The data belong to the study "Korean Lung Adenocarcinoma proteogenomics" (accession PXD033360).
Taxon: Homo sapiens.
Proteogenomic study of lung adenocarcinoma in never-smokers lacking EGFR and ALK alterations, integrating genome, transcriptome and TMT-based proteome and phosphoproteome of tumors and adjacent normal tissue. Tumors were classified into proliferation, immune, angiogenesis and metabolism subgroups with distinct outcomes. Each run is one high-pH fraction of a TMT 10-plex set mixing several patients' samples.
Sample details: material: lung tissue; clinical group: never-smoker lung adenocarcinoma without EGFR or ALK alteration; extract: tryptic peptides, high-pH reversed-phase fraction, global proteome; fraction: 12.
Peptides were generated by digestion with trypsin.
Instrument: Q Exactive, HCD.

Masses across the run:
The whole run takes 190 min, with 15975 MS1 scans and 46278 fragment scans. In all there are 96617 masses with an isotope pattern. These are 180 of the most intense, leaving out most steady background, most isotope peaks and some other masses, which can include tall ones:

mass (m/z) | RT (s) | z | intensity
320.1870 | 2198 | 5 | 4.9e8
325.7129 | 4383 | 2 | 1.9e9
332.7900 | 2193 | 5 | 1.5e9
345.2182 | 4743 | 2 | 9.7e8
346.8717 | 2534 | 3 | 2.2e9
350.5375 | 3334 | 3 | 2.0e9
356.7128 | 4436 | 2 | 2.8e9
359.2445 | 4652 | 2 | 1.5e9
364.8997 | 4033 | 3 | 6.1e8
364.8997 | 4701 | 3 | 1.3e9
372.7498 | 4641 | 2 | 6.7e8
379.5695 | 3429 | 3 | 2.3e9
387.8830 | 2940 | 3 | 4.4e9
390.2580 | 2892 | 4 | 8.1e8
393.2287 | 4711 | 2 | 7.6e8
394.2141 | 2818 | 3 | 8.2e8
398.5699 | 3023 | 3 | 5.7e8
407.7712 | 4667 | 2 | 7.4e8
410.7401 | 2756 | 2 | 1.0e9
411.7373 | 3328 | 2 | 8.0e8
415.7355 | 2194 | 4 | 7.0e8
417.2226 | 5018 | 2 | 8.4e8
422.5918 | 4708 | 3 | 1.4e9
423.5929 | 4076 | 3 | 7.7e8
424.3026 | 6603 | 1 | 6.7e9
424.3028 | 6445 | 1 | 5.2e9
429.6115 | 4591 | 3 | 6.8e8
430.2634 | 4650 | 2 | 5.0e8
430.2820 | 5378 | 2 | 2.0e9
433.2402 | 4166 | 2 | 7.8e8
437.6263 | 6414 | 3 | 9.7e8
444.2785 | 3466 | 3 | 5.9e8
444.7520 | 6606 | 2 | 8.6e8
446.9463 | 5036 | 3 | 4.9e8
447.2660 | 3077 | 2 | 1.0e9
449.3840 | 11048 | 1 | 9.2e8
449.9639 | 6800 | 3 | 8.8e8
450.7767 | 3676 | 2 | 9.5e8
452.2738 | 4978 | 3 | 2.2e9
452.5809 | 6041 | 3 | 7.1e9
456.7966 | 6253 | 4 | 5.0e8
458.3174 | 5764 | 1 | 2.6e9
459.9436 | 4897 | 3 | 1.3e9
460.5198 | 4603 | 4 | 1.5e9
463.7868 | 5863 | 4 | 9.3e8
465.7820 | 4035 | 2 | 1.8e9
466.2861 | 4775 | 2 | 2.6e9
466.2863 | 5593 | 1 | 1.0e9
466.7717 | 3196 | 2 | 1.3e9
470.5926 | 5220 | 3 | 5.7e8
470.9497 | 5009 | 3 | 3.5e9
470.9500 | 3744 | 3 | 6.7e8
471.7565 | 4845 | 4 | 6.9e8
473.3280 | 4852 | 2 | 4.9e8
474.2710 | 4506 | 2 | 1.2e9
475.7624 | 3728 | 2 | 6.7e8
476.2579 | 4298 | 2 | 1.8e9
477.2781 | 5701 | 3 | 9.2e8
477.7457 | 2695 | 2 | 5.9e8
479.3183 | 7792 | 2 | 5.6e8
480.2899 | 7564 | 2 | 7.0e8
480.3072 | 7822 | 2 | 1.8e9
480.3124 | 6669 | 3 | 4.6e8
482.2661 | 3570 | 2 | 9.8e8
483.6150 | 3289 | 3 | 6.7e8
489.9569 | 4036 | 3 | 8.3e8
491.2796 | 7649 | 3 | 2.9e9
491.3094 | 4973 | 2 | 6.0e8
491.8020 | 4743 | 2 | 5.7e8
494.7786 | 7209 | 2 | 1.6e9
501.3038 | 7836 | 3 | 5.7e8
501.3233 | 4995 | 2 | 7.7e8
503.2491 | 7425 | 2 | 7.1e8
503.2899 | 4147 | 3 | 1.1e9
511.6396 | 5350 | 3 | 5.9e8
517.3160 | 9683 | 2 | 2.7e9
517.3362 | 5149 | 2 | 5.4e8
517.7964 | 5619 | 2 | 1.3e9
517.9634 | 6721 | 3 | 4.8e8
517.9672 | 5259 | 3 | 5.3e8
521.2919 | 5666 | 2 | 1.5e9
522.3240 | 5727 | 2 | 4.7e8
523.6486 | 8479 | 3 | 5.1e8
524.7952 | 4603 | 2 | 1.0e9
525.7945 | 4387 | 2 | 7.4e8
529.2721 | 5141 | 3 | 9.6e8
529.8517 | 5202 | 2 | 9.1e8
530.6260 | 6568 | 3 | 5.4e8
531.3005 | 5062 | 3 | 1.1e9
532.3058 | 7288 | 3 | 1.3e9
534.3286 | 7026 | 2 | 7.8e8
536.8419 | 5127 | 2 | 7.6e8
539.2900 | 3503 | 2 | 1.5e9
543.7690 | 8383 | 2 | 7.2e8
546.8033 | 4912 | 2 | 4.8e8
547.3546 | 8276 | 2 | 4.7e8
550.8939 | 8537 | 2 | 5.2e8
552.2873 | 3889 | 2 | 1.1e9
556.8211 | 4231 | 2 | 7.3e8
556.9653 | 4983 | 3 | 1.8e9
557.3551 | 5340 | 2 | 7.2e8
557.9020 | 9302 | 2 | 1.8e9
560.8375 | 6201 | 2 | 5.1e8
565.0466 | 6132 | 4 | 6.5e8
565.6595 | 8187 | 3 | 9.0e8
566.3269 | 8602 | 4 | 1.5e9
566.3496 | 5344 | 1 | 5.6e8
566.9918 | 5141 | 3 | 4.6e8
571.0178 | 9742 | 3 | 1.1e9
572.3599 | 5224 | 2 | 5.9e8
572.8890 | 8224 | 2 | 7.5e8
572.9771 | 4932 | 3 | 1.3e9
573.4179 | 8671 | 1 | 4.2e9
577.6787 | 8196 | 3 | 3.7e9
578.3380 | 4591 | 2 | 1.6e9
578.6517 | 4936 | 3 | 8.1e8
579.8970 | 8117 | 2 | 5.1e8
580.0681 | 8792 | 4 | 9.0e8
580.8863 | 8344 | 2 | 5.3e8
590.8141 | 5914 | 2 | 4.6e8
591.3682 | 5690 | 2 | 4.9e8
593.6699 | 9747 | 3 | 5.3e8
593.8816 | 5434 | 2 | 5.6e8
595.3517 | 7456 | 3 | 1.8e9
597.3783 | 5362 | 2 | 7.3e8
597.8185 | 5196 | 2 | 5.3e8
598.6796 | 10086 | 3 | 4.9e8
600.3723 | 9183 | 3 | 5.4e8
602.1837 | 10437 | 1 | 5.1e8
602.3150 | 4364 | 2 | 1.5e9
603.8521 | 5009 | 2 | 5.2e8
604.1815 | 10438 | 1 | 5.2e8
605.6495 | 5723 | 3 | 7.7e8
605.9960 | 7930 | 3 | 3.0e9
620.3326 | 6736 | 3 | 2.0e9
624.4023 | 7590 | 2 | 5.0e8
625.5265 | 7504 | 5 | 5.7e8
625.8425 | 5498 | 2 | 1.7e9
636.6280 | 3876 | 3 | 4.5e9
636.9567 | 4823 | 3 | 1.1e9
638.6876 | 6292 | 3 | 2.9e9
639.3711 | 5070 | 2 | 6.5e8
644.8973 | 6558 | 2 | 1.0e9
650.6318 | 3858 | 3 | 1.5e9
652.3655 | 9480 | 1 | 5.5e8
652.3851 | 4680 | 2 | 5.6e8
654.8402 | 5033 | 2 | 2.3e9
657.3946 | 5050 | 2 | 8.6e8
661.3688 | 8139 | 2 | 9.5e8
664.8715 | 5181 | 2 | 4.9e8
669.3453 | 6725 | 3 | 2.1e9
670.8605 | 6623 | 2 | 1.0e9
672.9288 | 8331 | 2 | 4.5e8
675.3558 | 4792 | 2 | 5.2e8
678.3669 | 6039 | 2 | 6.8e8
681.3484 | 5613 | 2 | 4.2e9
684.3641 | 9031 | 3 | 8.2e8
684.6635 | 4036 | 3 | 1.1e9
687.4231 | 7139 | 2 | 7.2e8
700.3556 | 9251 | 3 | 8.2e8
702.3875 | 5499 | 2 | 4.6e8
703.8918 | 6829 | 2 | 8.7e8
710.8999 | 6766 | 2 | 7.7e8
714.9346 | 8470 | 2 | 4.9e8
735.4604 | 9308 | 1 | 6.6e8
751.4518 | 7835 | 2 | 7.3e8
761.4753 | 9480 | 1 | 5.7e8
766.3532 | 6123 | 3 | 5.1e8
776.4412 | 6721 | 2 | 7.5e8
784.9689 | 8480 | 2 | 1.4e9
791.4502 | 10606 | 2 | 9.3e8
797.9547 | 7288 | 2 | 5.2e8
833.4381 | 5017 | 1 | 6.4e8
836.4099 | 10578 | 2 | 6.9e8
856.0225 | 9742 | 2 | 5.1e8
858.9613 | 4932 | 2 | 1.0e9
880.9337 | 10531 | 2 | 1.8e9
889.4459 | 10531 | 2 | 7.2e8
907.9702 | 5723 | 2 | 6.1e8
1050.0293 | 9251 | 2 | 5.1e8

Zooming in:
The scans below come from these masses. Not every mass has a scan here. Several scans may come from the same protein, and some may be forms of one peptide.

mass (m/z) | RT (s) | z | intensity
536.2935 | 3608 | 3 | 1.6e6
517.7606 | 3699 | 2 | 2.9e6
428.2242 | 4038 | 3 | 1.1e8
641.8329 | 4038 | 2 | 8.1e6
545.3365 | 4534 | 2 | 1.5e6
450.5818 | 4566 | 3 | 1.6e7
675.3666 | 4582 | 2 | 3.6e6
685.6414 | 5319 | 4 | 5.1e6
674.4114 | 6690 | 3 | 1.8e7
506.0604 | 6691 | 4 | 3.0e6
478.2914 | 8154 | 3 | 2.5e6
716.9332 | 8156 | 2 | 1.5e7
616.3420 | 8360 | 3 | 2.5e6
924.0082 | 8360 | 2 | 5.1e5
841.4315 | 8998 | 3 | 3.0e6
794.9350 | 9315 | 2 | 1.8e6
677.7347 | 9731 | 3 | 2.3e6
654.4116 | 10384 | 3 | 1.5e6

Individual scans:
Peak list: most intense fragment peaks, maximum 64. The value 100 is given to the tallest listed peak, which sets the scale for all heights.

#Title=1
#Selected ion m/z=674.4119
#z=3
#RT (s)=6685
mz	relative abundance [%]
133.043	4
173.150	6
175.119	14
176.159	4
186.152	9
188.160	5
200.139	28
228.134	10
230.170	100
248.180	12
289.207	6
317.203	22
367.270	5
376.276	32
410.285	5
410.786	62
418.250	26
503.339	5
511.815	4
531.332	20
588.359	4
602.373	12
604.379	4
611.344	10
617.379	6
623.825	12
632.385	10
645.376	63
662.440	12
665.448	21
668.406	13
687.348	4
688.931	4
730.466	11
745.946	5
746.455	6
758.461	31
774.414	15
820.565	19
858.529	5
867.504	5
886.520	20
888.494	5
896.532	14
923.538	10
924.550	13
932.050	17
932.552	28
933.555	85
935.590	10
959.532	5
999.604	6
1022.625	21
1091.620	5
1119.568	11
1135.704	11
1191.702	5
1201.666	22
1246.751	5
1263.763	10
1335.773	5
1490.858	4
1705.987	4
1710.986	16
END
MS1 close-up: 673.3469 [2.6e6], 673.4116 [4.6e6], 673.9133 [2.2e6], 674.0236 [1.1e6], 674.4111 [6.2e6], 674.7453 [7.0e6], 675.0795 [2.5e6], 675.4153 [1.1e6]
Ranked matches:
* (tmt)-STLNIQLSDSK(tmt)K(tmt) (very strong)
Fragment assignments: internal LN-CO = 200.139; internal LN = 228.134; intact tag = 230.170; a1 = 289.207; b1 = 317.203; y2++ = 367.270; y1 = 376.276; y3++ = 410.786; b2 = 418.250; a3 = 503.339; y5++ = 511.815; b3 = 531.332; a4 = 617.379; y7++ = 632.385; b4 = 645.376; prec-H2O+++ = 668.406; y8++ = 688.931; a5 = 730.466; y9++ = 745.946; b5 = 758.461; y3 = 820.565; a6 = 858.529; b6 = 886.520; y4 = 935.590; b7 = 999.604; y5 = 1022.625; y6 = 1135.704; b9 = 1201.666; y7-NH3 = 1246.751; y7 = 1263.763

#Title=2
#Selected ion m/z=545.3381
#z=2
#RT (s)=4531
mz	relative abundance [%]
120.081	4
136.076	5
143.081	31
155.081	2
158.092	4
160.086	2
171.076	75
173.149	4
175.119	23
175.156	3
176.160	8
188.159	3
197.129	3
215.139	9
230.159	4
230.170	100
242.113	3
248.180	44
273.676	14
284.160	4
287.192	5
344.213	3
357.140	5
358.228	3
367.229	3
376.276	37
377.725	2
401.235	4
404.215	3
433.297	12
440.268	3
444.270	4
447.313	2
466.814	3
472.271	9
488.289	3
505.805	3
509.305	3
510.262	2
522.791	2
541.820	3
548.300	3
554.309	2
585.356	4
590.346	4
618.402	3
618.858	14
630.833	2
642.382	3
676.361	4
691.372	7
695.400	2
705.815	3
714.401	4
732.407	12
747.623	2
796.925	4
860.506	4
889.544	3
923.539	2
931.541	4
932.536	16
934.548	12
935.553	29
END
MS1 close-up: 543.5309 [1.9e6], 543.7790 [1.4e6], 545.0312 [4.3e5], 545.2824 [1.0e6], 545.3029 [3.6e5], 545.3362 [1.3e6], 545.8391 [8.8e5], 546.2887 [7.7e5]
Ranked matches:
* (tmt)-GGGALEK(tmt) (moderate)
Fragment assignments: intact tag = 230.170; b1 = 287.192; b2 = 344.213; y1 = 376.276; b3 = 401.235; b4 = 472.271; y2-NH3 = 488.289; b5 = 585.356; y3 = 618.402; b6 = 714.401

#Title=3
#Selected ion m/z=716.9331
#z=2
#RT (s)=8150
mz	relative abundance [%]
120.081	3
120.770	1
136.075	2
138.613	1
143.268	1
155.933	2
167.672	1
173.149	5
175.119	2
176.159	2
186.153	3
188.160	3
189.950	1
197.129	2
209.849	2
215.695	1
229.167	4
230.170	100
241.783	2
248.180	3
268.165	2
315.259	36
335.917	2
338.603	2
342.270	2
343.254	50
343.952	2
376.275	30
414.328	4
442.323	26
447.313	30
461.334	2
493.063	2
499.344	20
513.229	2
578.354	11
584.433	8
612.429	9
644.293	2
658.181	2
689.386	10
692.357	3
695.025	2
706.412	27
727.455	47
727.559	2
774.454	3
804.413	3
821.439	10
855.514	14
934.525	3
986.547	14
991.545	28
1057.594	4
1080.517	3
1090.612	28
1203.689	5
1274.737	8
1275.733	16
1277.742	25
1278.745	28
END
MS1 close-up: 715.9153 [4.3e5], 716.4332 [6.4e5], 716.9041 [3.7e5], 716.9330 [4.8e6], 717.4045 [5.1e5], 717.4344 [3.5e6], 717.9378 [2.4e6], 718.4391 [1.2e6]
Ranked matches:
* (tmt)-IVGLDQMAK(tmt) (very strong)
Fragment assignments: intact tag = 230.170; a1 = 315.259; b1 = 343.254; y1 = 376.275; a2 = 414.328; b2 = 442.323; y2 = 447.313; b3 = 499.344; y3 = 578.354; a4 = 584.433; b4 = 612.429; y4-NH3 = 689.386; y4 = 706.412; b5 = 727.455; y5-NH3 = 804.413; y5 = 821.439; b6 = 855.514; y6 = 934.525; b7 = 986.547; y7 = 991.545; b8 = 1057.594; y8 = 1090.612

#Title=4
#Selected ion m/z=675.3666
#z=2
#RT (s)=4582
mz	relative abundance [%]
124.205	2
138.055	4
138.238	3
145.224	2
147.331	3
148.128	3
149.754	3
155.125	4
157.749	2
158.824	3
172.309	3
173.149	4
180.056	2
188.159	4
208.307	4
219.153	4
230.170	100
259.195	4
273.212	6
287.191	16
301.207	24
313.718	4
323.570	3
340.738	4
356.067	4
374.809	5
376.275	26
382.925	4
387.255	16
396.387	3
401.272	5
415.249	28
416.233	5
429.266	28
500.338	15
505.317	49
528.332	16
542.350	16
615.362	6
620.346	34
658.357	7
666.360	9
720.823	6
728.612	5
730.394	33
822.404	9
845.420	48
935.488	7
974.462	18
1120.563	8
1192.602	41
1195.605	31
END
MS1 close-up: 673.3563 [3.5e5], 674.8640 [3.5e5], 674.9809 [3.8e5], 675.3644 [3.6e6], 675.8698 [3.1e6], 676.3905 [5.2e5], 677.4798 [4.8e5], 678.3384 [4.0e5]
Ranked matches:
* (tmt)-GQLSDDEK(tmt) (very strong)
Fragment assignments: intact tag = 230.170; a1 = 259.195; b1 = 287.191; y1 = 376.275; a2 = 387.255; b2 = 415.249; a3 = 500.338; y2 = 505.317; b3 = 528.332; b4 = 615.362; y3 = 620.346; prec-H2O++ = 666.360; b5 = 730.394; y5 = 822.404; b6 = 845.420; y6 = 935.488; b7 = 974.462

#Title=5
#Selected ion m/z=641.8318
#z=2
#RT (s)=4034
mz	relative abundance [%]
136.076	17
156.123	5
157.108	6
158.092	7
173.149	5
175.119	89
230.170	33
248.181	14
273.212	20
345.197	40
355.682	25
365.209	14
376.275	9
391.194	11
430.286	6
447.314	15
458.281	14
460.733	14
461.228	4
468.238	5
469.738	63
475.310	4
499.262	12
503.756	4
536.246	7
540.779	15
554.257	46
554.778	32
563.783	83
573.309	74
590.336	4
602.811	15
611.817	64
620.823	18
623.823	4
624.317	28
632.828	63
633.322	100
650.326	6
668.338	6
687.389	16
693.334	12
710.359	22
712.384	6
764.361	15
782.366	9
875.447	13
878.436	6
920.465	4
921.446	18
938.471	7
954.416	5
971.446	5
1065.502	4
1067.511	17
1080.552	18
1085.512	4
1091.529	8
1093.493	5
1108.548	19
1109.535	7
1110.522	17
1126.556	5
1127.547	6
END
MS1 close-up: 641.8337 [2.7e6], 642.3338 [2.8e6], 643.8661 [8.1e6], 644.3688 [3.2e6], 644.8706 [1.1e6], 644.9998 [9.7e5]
Ranked matches:
* (tmt)-DLDRYSER (strong)
Fragment assignments: immonium Y = 136.076; y1-H2O = 157.108; y1-NH3 = 158.092; y1 = 175.119; intact tag = 230.170; b1 = 345.197; y5++ = 355.682; b4++ = 365.209; y3 = 391.194; a2 = 430.286; b2 = 458.281; y7-H2O++ = 460.733; y7-NH3++ = 461.228; y7++ = 469.738; y4-H2O = 536.246; y4 = 554.257; b7++ = 554.778; b3 = 573.309; prec-H2O++ = 632.828; prec-NH3++ = 633.322; y5-NH3 = 693.334; y5 = 710.359; b4-NH3 = 712.384; b5-NH3 = 875.447; y7-H2O = 920.465; y7-NH3 = 921.446; y7 = 938.471; a7 = 1080.552; b7-NH3 = 1091.529; b7 = 1108.548

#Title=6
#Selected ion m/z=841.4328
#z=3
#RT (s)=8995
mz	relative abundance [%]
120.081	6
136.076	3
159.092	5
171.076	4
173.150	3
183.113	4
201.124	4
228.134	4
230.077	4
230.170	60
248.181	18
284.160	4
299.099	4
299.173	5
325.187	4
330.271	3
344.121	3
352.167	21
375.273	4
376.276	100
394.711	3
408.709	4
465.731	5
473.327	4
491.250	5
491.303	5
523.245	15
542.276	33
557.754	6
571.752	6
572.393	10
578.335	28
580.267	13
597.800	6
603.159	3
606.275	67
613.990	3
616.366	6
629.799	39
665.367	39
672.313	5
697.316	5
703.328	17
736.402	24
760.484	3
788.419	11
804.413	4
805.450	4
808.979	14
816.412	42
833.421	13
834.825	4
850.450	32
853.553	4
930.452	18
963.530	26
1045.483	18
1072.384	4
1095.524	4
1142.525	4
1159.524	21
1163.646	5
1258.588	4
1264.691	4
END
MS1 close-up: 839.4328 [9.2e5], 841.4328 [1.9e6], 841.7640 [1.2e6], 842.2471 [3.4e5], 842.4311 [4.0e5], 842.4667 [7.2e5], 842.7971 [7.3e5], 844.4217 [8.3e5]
Ranked matches:
* (tmt)-NM(ox)DPLNDNVTSLLNASSDK(tmt) (very strong)
Fragment assignments: internal VT-H2O = 183.113; internal VT = 201.124; internal LN = 228.134; internal ND = 230.077; intact tag = 230.170; internal LNA = 299.173; internal PLN = 325.187; internal NDN = 344.121; y1 = 376.276; b2 = 491.250; y2 = 491.303; b3-CH4SO = 542.276; y3 = 578.335; b3 = 606.275; y4 = 665.367; b4 = 703.328; y5 = 736.402; a5 = 788.419; b5 = 816.412; y6-NH3 = 833.421; y6 = 850.450; b6 = 930.452; y7 = 963.530; b7 = 1045.483; b8-CH4SO = 1095.524; b8 = 1159.524; y9 = 1163.646; b9 = 1258.588; y10 = 1264.691

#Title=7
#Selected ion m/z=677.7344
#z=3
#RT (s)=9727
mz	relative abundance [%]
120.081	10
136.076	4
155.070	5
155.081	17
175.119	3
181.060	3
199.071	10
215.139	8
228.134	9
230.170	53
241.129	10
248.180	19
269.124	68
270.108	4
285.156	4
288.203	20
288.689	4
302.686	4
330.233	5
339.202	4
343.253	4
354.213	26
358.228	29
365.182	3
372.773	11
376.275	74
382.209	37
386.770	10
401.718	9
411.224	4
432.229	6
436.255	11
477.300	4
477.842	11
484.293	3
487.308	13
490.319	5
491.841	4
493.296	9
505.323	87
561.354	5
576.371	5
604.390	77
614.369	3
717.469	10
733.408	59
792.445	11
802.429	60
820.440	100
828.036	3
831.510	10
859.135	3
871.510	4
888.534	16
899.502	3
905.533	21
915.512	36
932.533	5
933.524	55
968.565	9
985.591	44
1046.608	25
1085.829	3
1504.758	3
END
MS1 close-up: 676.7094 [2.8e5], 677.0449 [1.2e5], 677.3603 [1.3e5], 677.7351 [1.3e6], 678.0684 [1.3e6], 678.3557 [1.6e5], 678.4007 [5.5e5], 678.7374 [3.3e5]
Ranked matches:
* (tmt)-QFVESLLPGNLVEK(tmt) (very strong)
Fragment assignments: immonium F = 120.081; internal PG = 155.081; internal NL = 228.134; intact tag = 230.170; internal PGN = 269.124; internal GNL = 285.156; a1 = 330.233; b1 = 358.228; y1 = 376.275; internal LPGN = 382.209; y6-NH3++ = 436.255; a2 = 477.300; y7-H2O++ = 484.293; y2-H2O = 487.308; y7++ = 493.296; y2 = 505.323; a3 = 576.371; y3 = 604.390; y4 = 717.469; b4 = 733.408; a5 = 792.445; b5-H2O = 802.429; b5 = 820.440; y5 = 831.510; y6-NH3 = 871.510; y6 = 888.534; a6 = 905.533; b6-H2O = 915.512; b6 = 933.524; y7-NH3 = 968.565; y7 = 985.591; b7 = 1046.608

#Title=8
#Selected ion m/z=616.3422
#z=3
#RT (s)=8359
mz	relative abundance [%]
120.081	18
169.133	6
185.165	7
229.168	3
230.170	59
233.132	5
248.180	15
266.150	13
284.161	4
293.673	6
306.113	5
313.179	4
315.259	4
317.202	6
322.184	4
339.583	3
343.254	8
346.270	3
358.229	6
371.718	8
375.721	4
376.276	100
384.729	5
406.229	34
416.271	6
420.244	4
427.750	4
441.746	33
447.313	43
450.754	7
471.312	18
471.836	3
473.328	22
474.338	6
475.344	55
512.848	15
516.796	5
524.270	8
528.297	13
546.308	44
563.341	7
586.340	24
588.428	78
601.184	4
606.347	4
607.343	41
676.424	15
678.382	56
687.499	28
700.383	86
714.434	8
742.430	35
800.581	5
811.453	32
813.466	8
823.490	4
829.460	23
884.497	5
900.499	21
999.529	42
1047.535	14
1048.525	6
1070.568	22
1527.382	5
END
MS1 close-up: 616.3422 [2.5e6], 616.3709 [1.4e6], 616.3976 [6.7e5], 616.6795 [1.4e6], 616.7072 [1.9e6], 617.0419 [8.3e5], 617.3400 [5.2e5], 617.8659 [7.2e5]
Ranked matches:
* (tmt)-LQDNIADAVAC(cam)AK(tmt) (very strong)
Fragment assignments: intact tag = 230.170; a1 = 315.259; b1 = 343.254; y1 = 376.276; y2 = 447.313; b2 = 471.312; b3 = 586.340; y3 = 607.343; y4 = 678.382; b4 = 700.383; b5 = 813.466; b6 = 884.497; b7 = 999.529; b8 = 1070.568

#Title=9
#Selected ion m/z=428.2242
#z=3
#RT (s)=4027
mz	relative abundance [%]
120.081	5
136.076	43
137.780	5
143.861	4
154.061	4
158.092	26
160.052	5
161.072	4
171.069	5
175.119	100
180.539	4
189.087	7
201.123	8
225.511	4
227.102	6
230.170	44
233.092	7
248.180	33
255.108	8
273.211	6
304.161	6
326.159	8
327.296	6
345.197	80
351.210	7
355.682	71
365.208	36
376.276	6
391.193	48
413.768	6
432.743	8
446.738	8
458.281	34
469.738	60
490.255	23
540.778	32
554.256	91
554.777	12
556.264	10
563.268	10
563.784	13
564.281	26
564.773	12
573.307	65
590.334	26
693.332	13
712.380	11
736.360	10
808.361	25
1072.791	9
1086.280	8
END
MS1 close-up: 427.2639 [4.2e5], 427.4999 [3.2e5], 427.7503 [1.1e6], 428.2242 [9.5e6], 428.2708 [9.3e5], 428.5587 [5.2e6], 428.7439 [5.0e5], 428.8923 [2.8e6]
Same neutral mass as scan 5, at another charge and at about the same time. Shared peaks include that scan's b3, b4++, b7++, y1, y3, y4, y5++ and y7++.
Ranked matches:
* (tmt)-DLDRYSER (very strong)
Fragment assignments: immonium Y = 136.076; y1-NH3 = 158.092; y1 = 175.119; intact tag = 230.170; y2 = 304.161; b1 = 345.197; y5++ = 355.682; b4++ = 365.208; y3 = 391.193; b5++ = 446.738; b2 = 458.281; y7++ = 469.738; b6++ = 490.255; y4 = 554.256; b7++ = 554.777; b3 = 573.307; y5-NH3 = 693.332; b4-NH3 = 712.380; y6-NH3 = 808.361

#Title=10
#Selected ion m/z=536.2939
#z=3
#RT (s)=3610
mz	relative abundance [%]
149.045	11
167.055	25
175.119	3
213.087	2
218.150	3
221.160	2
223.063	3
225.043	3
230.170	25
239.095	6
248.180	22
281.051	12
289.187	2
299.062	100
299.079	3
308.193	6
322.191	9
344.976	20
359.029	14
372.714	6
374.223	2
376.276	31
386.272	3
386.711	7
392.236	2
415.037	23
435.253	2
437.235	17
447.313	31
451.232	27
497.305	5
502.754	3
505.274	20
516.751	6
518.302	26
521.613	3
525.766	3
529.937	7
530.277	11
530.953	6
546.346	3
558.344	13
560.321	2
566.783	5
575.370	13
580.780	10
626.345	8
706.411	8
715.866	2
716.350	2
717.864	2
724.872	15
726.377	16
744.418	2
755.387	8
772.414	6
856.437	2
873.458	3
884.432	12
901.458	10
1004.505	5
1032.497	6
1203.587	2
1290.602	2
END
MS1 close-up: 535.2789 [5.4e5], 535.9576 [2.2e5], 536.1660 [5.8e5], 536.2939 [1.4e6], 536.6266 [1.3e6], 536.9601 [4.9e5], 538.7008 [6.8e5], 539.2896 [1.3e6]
Ranked matches:
* (tmt)-RQEEEMQAK(tmt) (very strong)
Fragment assignments: intact tag = 230.170; b3++ = 322.191; y1 = 376.276; b1 = 386.272; b4++ = 386.711; y2 = 447.313; b5++ = 451.232; b2-NH3 = 497.305; b6++ = 516.751; y3-NH3 = 558.344; y3 = 575.370; b7++ = 580.780; b3-NH3 = 626.345; y4 = 706.411; a4 = 744.418; b4-NH3 = 755.387; b4 = 772.414; a5 = 873.458; b5-NH3 = 884.432; b5 = 901.458; a6 = 1004.505; b6 = 1032.497; y8-H2O = 1203.587

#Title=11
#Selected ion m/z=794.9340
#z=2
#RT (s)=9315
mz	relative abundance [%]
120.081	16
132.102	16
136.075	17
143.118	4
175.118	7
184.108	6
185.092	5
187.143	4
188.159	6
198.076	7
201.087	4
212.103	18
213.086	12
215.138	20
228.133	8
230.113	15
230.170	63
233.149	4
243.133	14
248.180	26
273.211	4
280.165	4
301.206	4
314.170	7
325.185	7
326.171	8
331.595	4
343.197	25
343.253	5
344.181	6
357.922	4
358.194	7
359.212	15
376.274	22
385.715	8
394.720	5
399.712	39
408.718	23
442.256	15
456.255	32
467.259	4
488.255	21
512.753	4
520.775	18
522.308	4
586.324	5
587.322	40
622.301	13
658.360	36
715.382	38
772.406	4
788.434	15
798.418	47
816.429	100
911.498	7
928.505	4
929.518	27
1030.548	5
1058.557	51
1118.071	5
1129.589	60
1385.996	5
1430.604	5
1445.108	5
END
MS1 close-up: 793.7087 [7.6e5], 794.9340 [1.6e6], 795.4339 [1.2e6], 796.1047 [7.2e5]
Ranked matches:
* (tmt)-EEVAGTLEAVQTI (very strong)
Fragment assignments: y1 = 132.102; internal EA = 201.087; internal QT-H2O = 212.103; y2-H2O = 215.138; internal VQ = 228.133; internal QT = 230.113; intact tag = 230.170; y2 = 233.149; internal LE = 243.133; internal LEA = 314.170; y3-H2O = 343.197; y3-NH3 = 344.181; b1 = 359.212; b2 = 488.255; b3 = 587.322; b4 = 658.360; b5 = 715.382; a6 = 788.434; b6-H2O = 798.418; b6 = 816.429; b7-H2O = 911.498; b7 = 929.518; b8 = 1058.557; b9 = 1129.589

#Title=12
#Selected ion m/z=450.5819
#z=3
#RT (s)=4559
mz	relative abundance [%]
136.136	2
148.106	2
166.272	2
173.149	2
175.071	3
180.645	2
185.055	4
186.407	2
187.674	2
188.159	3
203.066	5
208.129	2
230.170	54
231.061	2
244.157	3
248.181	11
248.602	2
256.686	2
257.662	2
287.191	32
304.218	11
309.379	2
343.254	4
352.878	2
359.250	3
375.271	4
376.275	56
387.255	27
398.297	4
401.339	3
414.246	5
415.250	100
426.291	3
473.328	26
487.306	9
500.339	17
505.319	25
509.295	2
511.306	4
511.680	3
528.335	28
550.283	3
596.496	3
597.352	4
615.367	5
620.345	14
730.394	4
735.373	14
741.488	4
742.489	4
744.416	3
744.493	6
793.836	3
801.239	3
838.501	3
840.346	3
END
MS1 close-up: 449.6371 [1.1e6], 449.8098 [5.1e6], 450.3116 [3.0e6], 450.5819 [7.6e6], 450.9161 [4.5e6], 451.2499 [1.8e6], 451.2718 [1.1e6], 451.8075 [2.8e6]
The same neutral mass as scan 4, in a different charge state and at about the same time. Shared peaks include that scan's b1, b2, b3, b4, b5, y1, y2 and y3.
Ranked matches:
* (tmt)-GQLSDDEK(tmt) (very strong)
Fragment assignments: internal SD-CO = 175.071; internal SD-H2O = 185.055; internal SD = 203.066; intact tag = 230.170; internal DD = 231.061; y2-H2O++ = 244.157; b1 = 287.191; y1-NH3 = 359.250; y1 = 376.275; a2 = 387.255; b2 = 415.250; y2-H2O = 487.306; a3 = 500.339; y2 = 505.319; b3-NH3 = 511.306; b3 = 528.335; b4-H2O = 597.352; b4 = 615.367; y3 = 620.345; b5 = 730.394; y4 = 735.373

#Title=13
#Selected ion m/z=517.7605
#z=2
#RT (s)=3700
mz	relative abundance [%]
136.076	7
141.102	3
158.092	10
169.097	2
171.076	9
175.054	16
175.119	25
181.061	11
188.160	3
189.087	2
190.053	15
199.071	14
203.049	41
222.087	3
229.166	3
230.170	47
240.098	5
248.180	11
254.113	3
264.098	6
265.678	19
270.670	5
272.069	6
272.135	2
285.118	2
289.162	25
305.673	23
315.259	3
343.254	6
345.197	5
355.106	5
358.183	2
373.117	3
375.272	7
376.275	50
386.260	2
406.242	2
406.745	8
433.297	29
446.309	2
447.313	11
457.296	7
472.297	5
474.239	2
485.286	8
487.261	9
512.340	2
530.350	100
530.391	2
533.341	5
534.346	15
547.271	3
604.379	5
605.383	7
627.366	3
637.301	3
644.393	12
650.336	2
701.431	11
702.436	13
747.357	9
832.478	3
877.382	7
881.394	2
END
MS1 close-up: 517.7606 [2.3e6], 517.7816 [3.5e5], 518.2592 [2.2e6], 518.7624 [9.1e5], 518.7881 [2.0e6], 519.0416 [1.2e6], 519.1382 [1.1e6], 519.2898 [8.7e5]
Ranked matches:
* (ac)-C(cam)STNPGK(tmt) (very strong)
Fragment assignments: a1 = 175.054; b1 = 203.049; intact tag = 230.170; b2-H2O = 272.069; b3-H2O = 373.117; y1 = 376.275; y2 = 433.297; y3-H2O = 512.340; y3 = 530.350; y4-NH3 = 627.366; y4 = 644.393; y6 = 832.478

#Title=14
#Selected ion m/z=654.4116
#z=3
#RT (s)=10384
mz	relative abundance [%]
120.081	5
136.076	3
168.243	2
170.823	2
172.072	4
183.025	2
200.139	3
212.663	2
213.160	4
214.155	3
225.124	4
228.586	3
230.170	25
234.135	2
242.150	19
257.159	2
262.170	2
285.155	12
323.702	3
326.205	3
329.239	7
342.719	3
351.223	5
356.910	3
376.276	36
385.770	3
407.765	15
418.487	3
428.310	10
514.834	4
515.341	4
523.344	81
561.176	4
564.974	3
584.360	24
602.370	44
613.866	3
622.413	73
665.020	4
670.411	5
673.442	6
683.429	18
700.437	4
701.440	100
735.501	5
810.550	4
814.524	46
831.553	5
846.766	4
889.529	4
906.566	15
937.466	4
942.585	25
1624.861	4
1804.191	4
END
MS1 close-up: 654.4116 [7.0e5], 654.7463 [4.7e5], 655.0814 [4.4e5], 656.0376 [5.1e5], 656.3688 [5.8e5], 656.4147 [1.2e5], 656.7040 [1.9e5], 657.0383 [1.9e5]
Ranked matches:
* (tmt)-VVSSVLQLGNIVFK(tmt) (very strong)
Fragment assignments: immonium F = 120.081; internal GN = 172.072; internal VL = 213.160; internal LQ-CO = 214.155; intact tag = 230.170; internal LQ = 242.150; internal LGN = 285.155; b1 = 329.239; y1 = 376.276; b2 = 428.310; b3 = 515.341; y2 = 523.344; b4-H2O = 584.360; b4 = 602.370; y3 = 622.413; a5 = 673.442; b5-H2O = 683.429; b5 = 701.440; y4 = 735.501; b6 = 814.524; y6-NH3 = 889.529; y6 = 906.566; b7 = 942.585

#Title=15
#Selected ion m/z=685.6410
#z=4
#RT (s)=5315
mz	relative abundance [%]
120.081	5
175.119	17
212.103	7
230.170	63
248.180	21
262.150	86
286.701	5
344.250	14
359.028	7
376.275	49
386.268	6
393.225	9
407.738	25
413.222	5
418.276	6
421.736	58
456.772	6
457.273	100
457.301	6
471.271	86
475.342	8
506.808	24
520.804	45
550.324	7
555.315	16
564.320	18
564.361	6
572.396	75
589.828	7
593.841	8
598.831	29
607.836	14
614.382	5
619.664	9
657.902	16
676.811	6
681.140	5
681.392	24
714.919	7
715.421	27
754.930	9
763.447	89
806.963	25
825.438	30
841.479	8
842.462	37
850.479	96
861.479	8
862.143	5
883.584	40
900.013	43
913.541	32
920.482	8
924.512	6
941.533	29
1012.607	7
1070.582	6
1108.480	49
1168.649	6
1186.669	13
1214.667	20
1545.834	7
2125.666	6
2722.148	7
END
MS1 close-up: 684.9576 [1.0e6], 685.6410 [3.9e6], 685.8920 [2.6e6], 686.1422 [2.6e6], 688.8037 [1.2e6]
Ranked matches:
* (tmt)-RPTSNGVVSSPNSTSRPTLPVK(tmt) (very strong)
Fragment assignments: internal PN = 212.103; intact tag = 230.170; y3++ = 286.701; y1 = 376.275; b1 = 386.268; b5++ = 393.225; b6-NH3++ = 413.222; b6++ = 421.736; b7++ = 471.271; y2 = 475.342; b8++ = 520.804; b9-H2O++ = 555.315; b9++ = 564.320; y3 = 572.396; b10-H2O++ = 598.831; b10++ = 607.836; y9++ = 614.382; b16+++ = 619.664; y10++ = 657.902; prec-H2O++++ = 681.140; prec-NH3++++ = 681.392; y11++ = 714.919; y12-NH3++ = 754.930; y12++ = 763.447; y13++ = 806.963; b6-NH3 = 825.438; y14-H2O++ = 841.479; b6 = 842.462; y14++ = 850.479; y6 = 883.584; y15++ = 900.013; a7 = 913.541; b16-NH3++ = 920.482; b7-NH3 = 924.512; b7 = 941.533; y21-H2O++ = 1168.649; a10 = 1186.669; b10 = 1214.667

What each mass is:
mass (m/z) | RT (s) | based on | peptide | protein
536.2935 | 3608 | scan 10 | (tmt)-RQEEEMQAK(tmt) | MYH11
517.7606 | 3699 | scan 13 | (ac)-C(cam)STNPGK(tmt) | STON1
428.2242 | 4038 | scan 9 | (tmt)-DLDRYSER | LPCAT1
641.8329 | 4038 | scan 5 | (tmt)-DLDRYSER | LPCAT1
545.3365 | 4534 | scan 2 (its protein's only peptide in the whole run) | (tmt)-GGGALEK(tmt) (uncertain) | ADGRA2, if the peptide is right (rests on one peptide)
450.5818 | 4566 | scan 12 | (tmt)-GQLSDDEK(tmt) | MYH11
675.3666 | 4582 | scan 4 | (tmt)-GQLSDDEK(tmt) | MYH11
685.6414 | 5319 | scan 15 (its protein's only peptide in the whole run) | (tmt)-RPTSNGVVSSPNSTSRPTLPVK(tmt) | SZRD1 (rests on one peptide)
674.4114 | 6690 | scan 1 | (tmt)-STLNIQLSDSK(tmt)K(tmt) | MYH11
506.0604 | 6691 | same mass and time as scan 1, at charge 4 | (tmt)-STLNIQLSDSK(tmt)K(tmt) | MYH11
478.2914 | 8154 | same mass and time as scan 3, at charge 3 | (tmt)-IVGLDQMAK(tmt) | MYH11
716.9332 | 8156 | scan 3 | (tmt)-IVGLDQMAK(tmt) | MYH11
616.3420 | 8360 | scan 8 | (tmt)-LQDNIADAVAC(cam)AK(tmt) | LYZ
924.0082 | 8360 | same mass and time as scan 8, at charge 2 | (tmt)-LQDNIADAVAC(cam)AK(tmt) | LYZ
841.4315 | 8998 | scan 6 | (tmt)-NM(ox)DPLNDNVTSLLNASSDK(tmt) | MYH11
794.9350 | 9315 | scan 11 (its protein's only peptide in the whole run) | (tmt)-EEVAGTLEAVQTI | FCHO2 (rests on one peptide)
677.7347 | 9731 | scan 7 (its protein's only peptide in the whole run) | (tmt)-QFVESLLPGNLVEK(tmt) | DNAJC16 (rests on one peptide)
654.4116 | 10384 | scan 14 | (tmt)-VVSSVLQLGNIVFK(tmt) | MYH11

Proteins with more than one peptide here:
- Scans 1, 3, 4, 6, 10, 12 and 14: 6 peptides of Myosin-11 (MYH11, P35749). These scans cover residues 5-12, 349-362, 595-613, 625-633, 849-857 and 1367-1378 of its 1972 residues.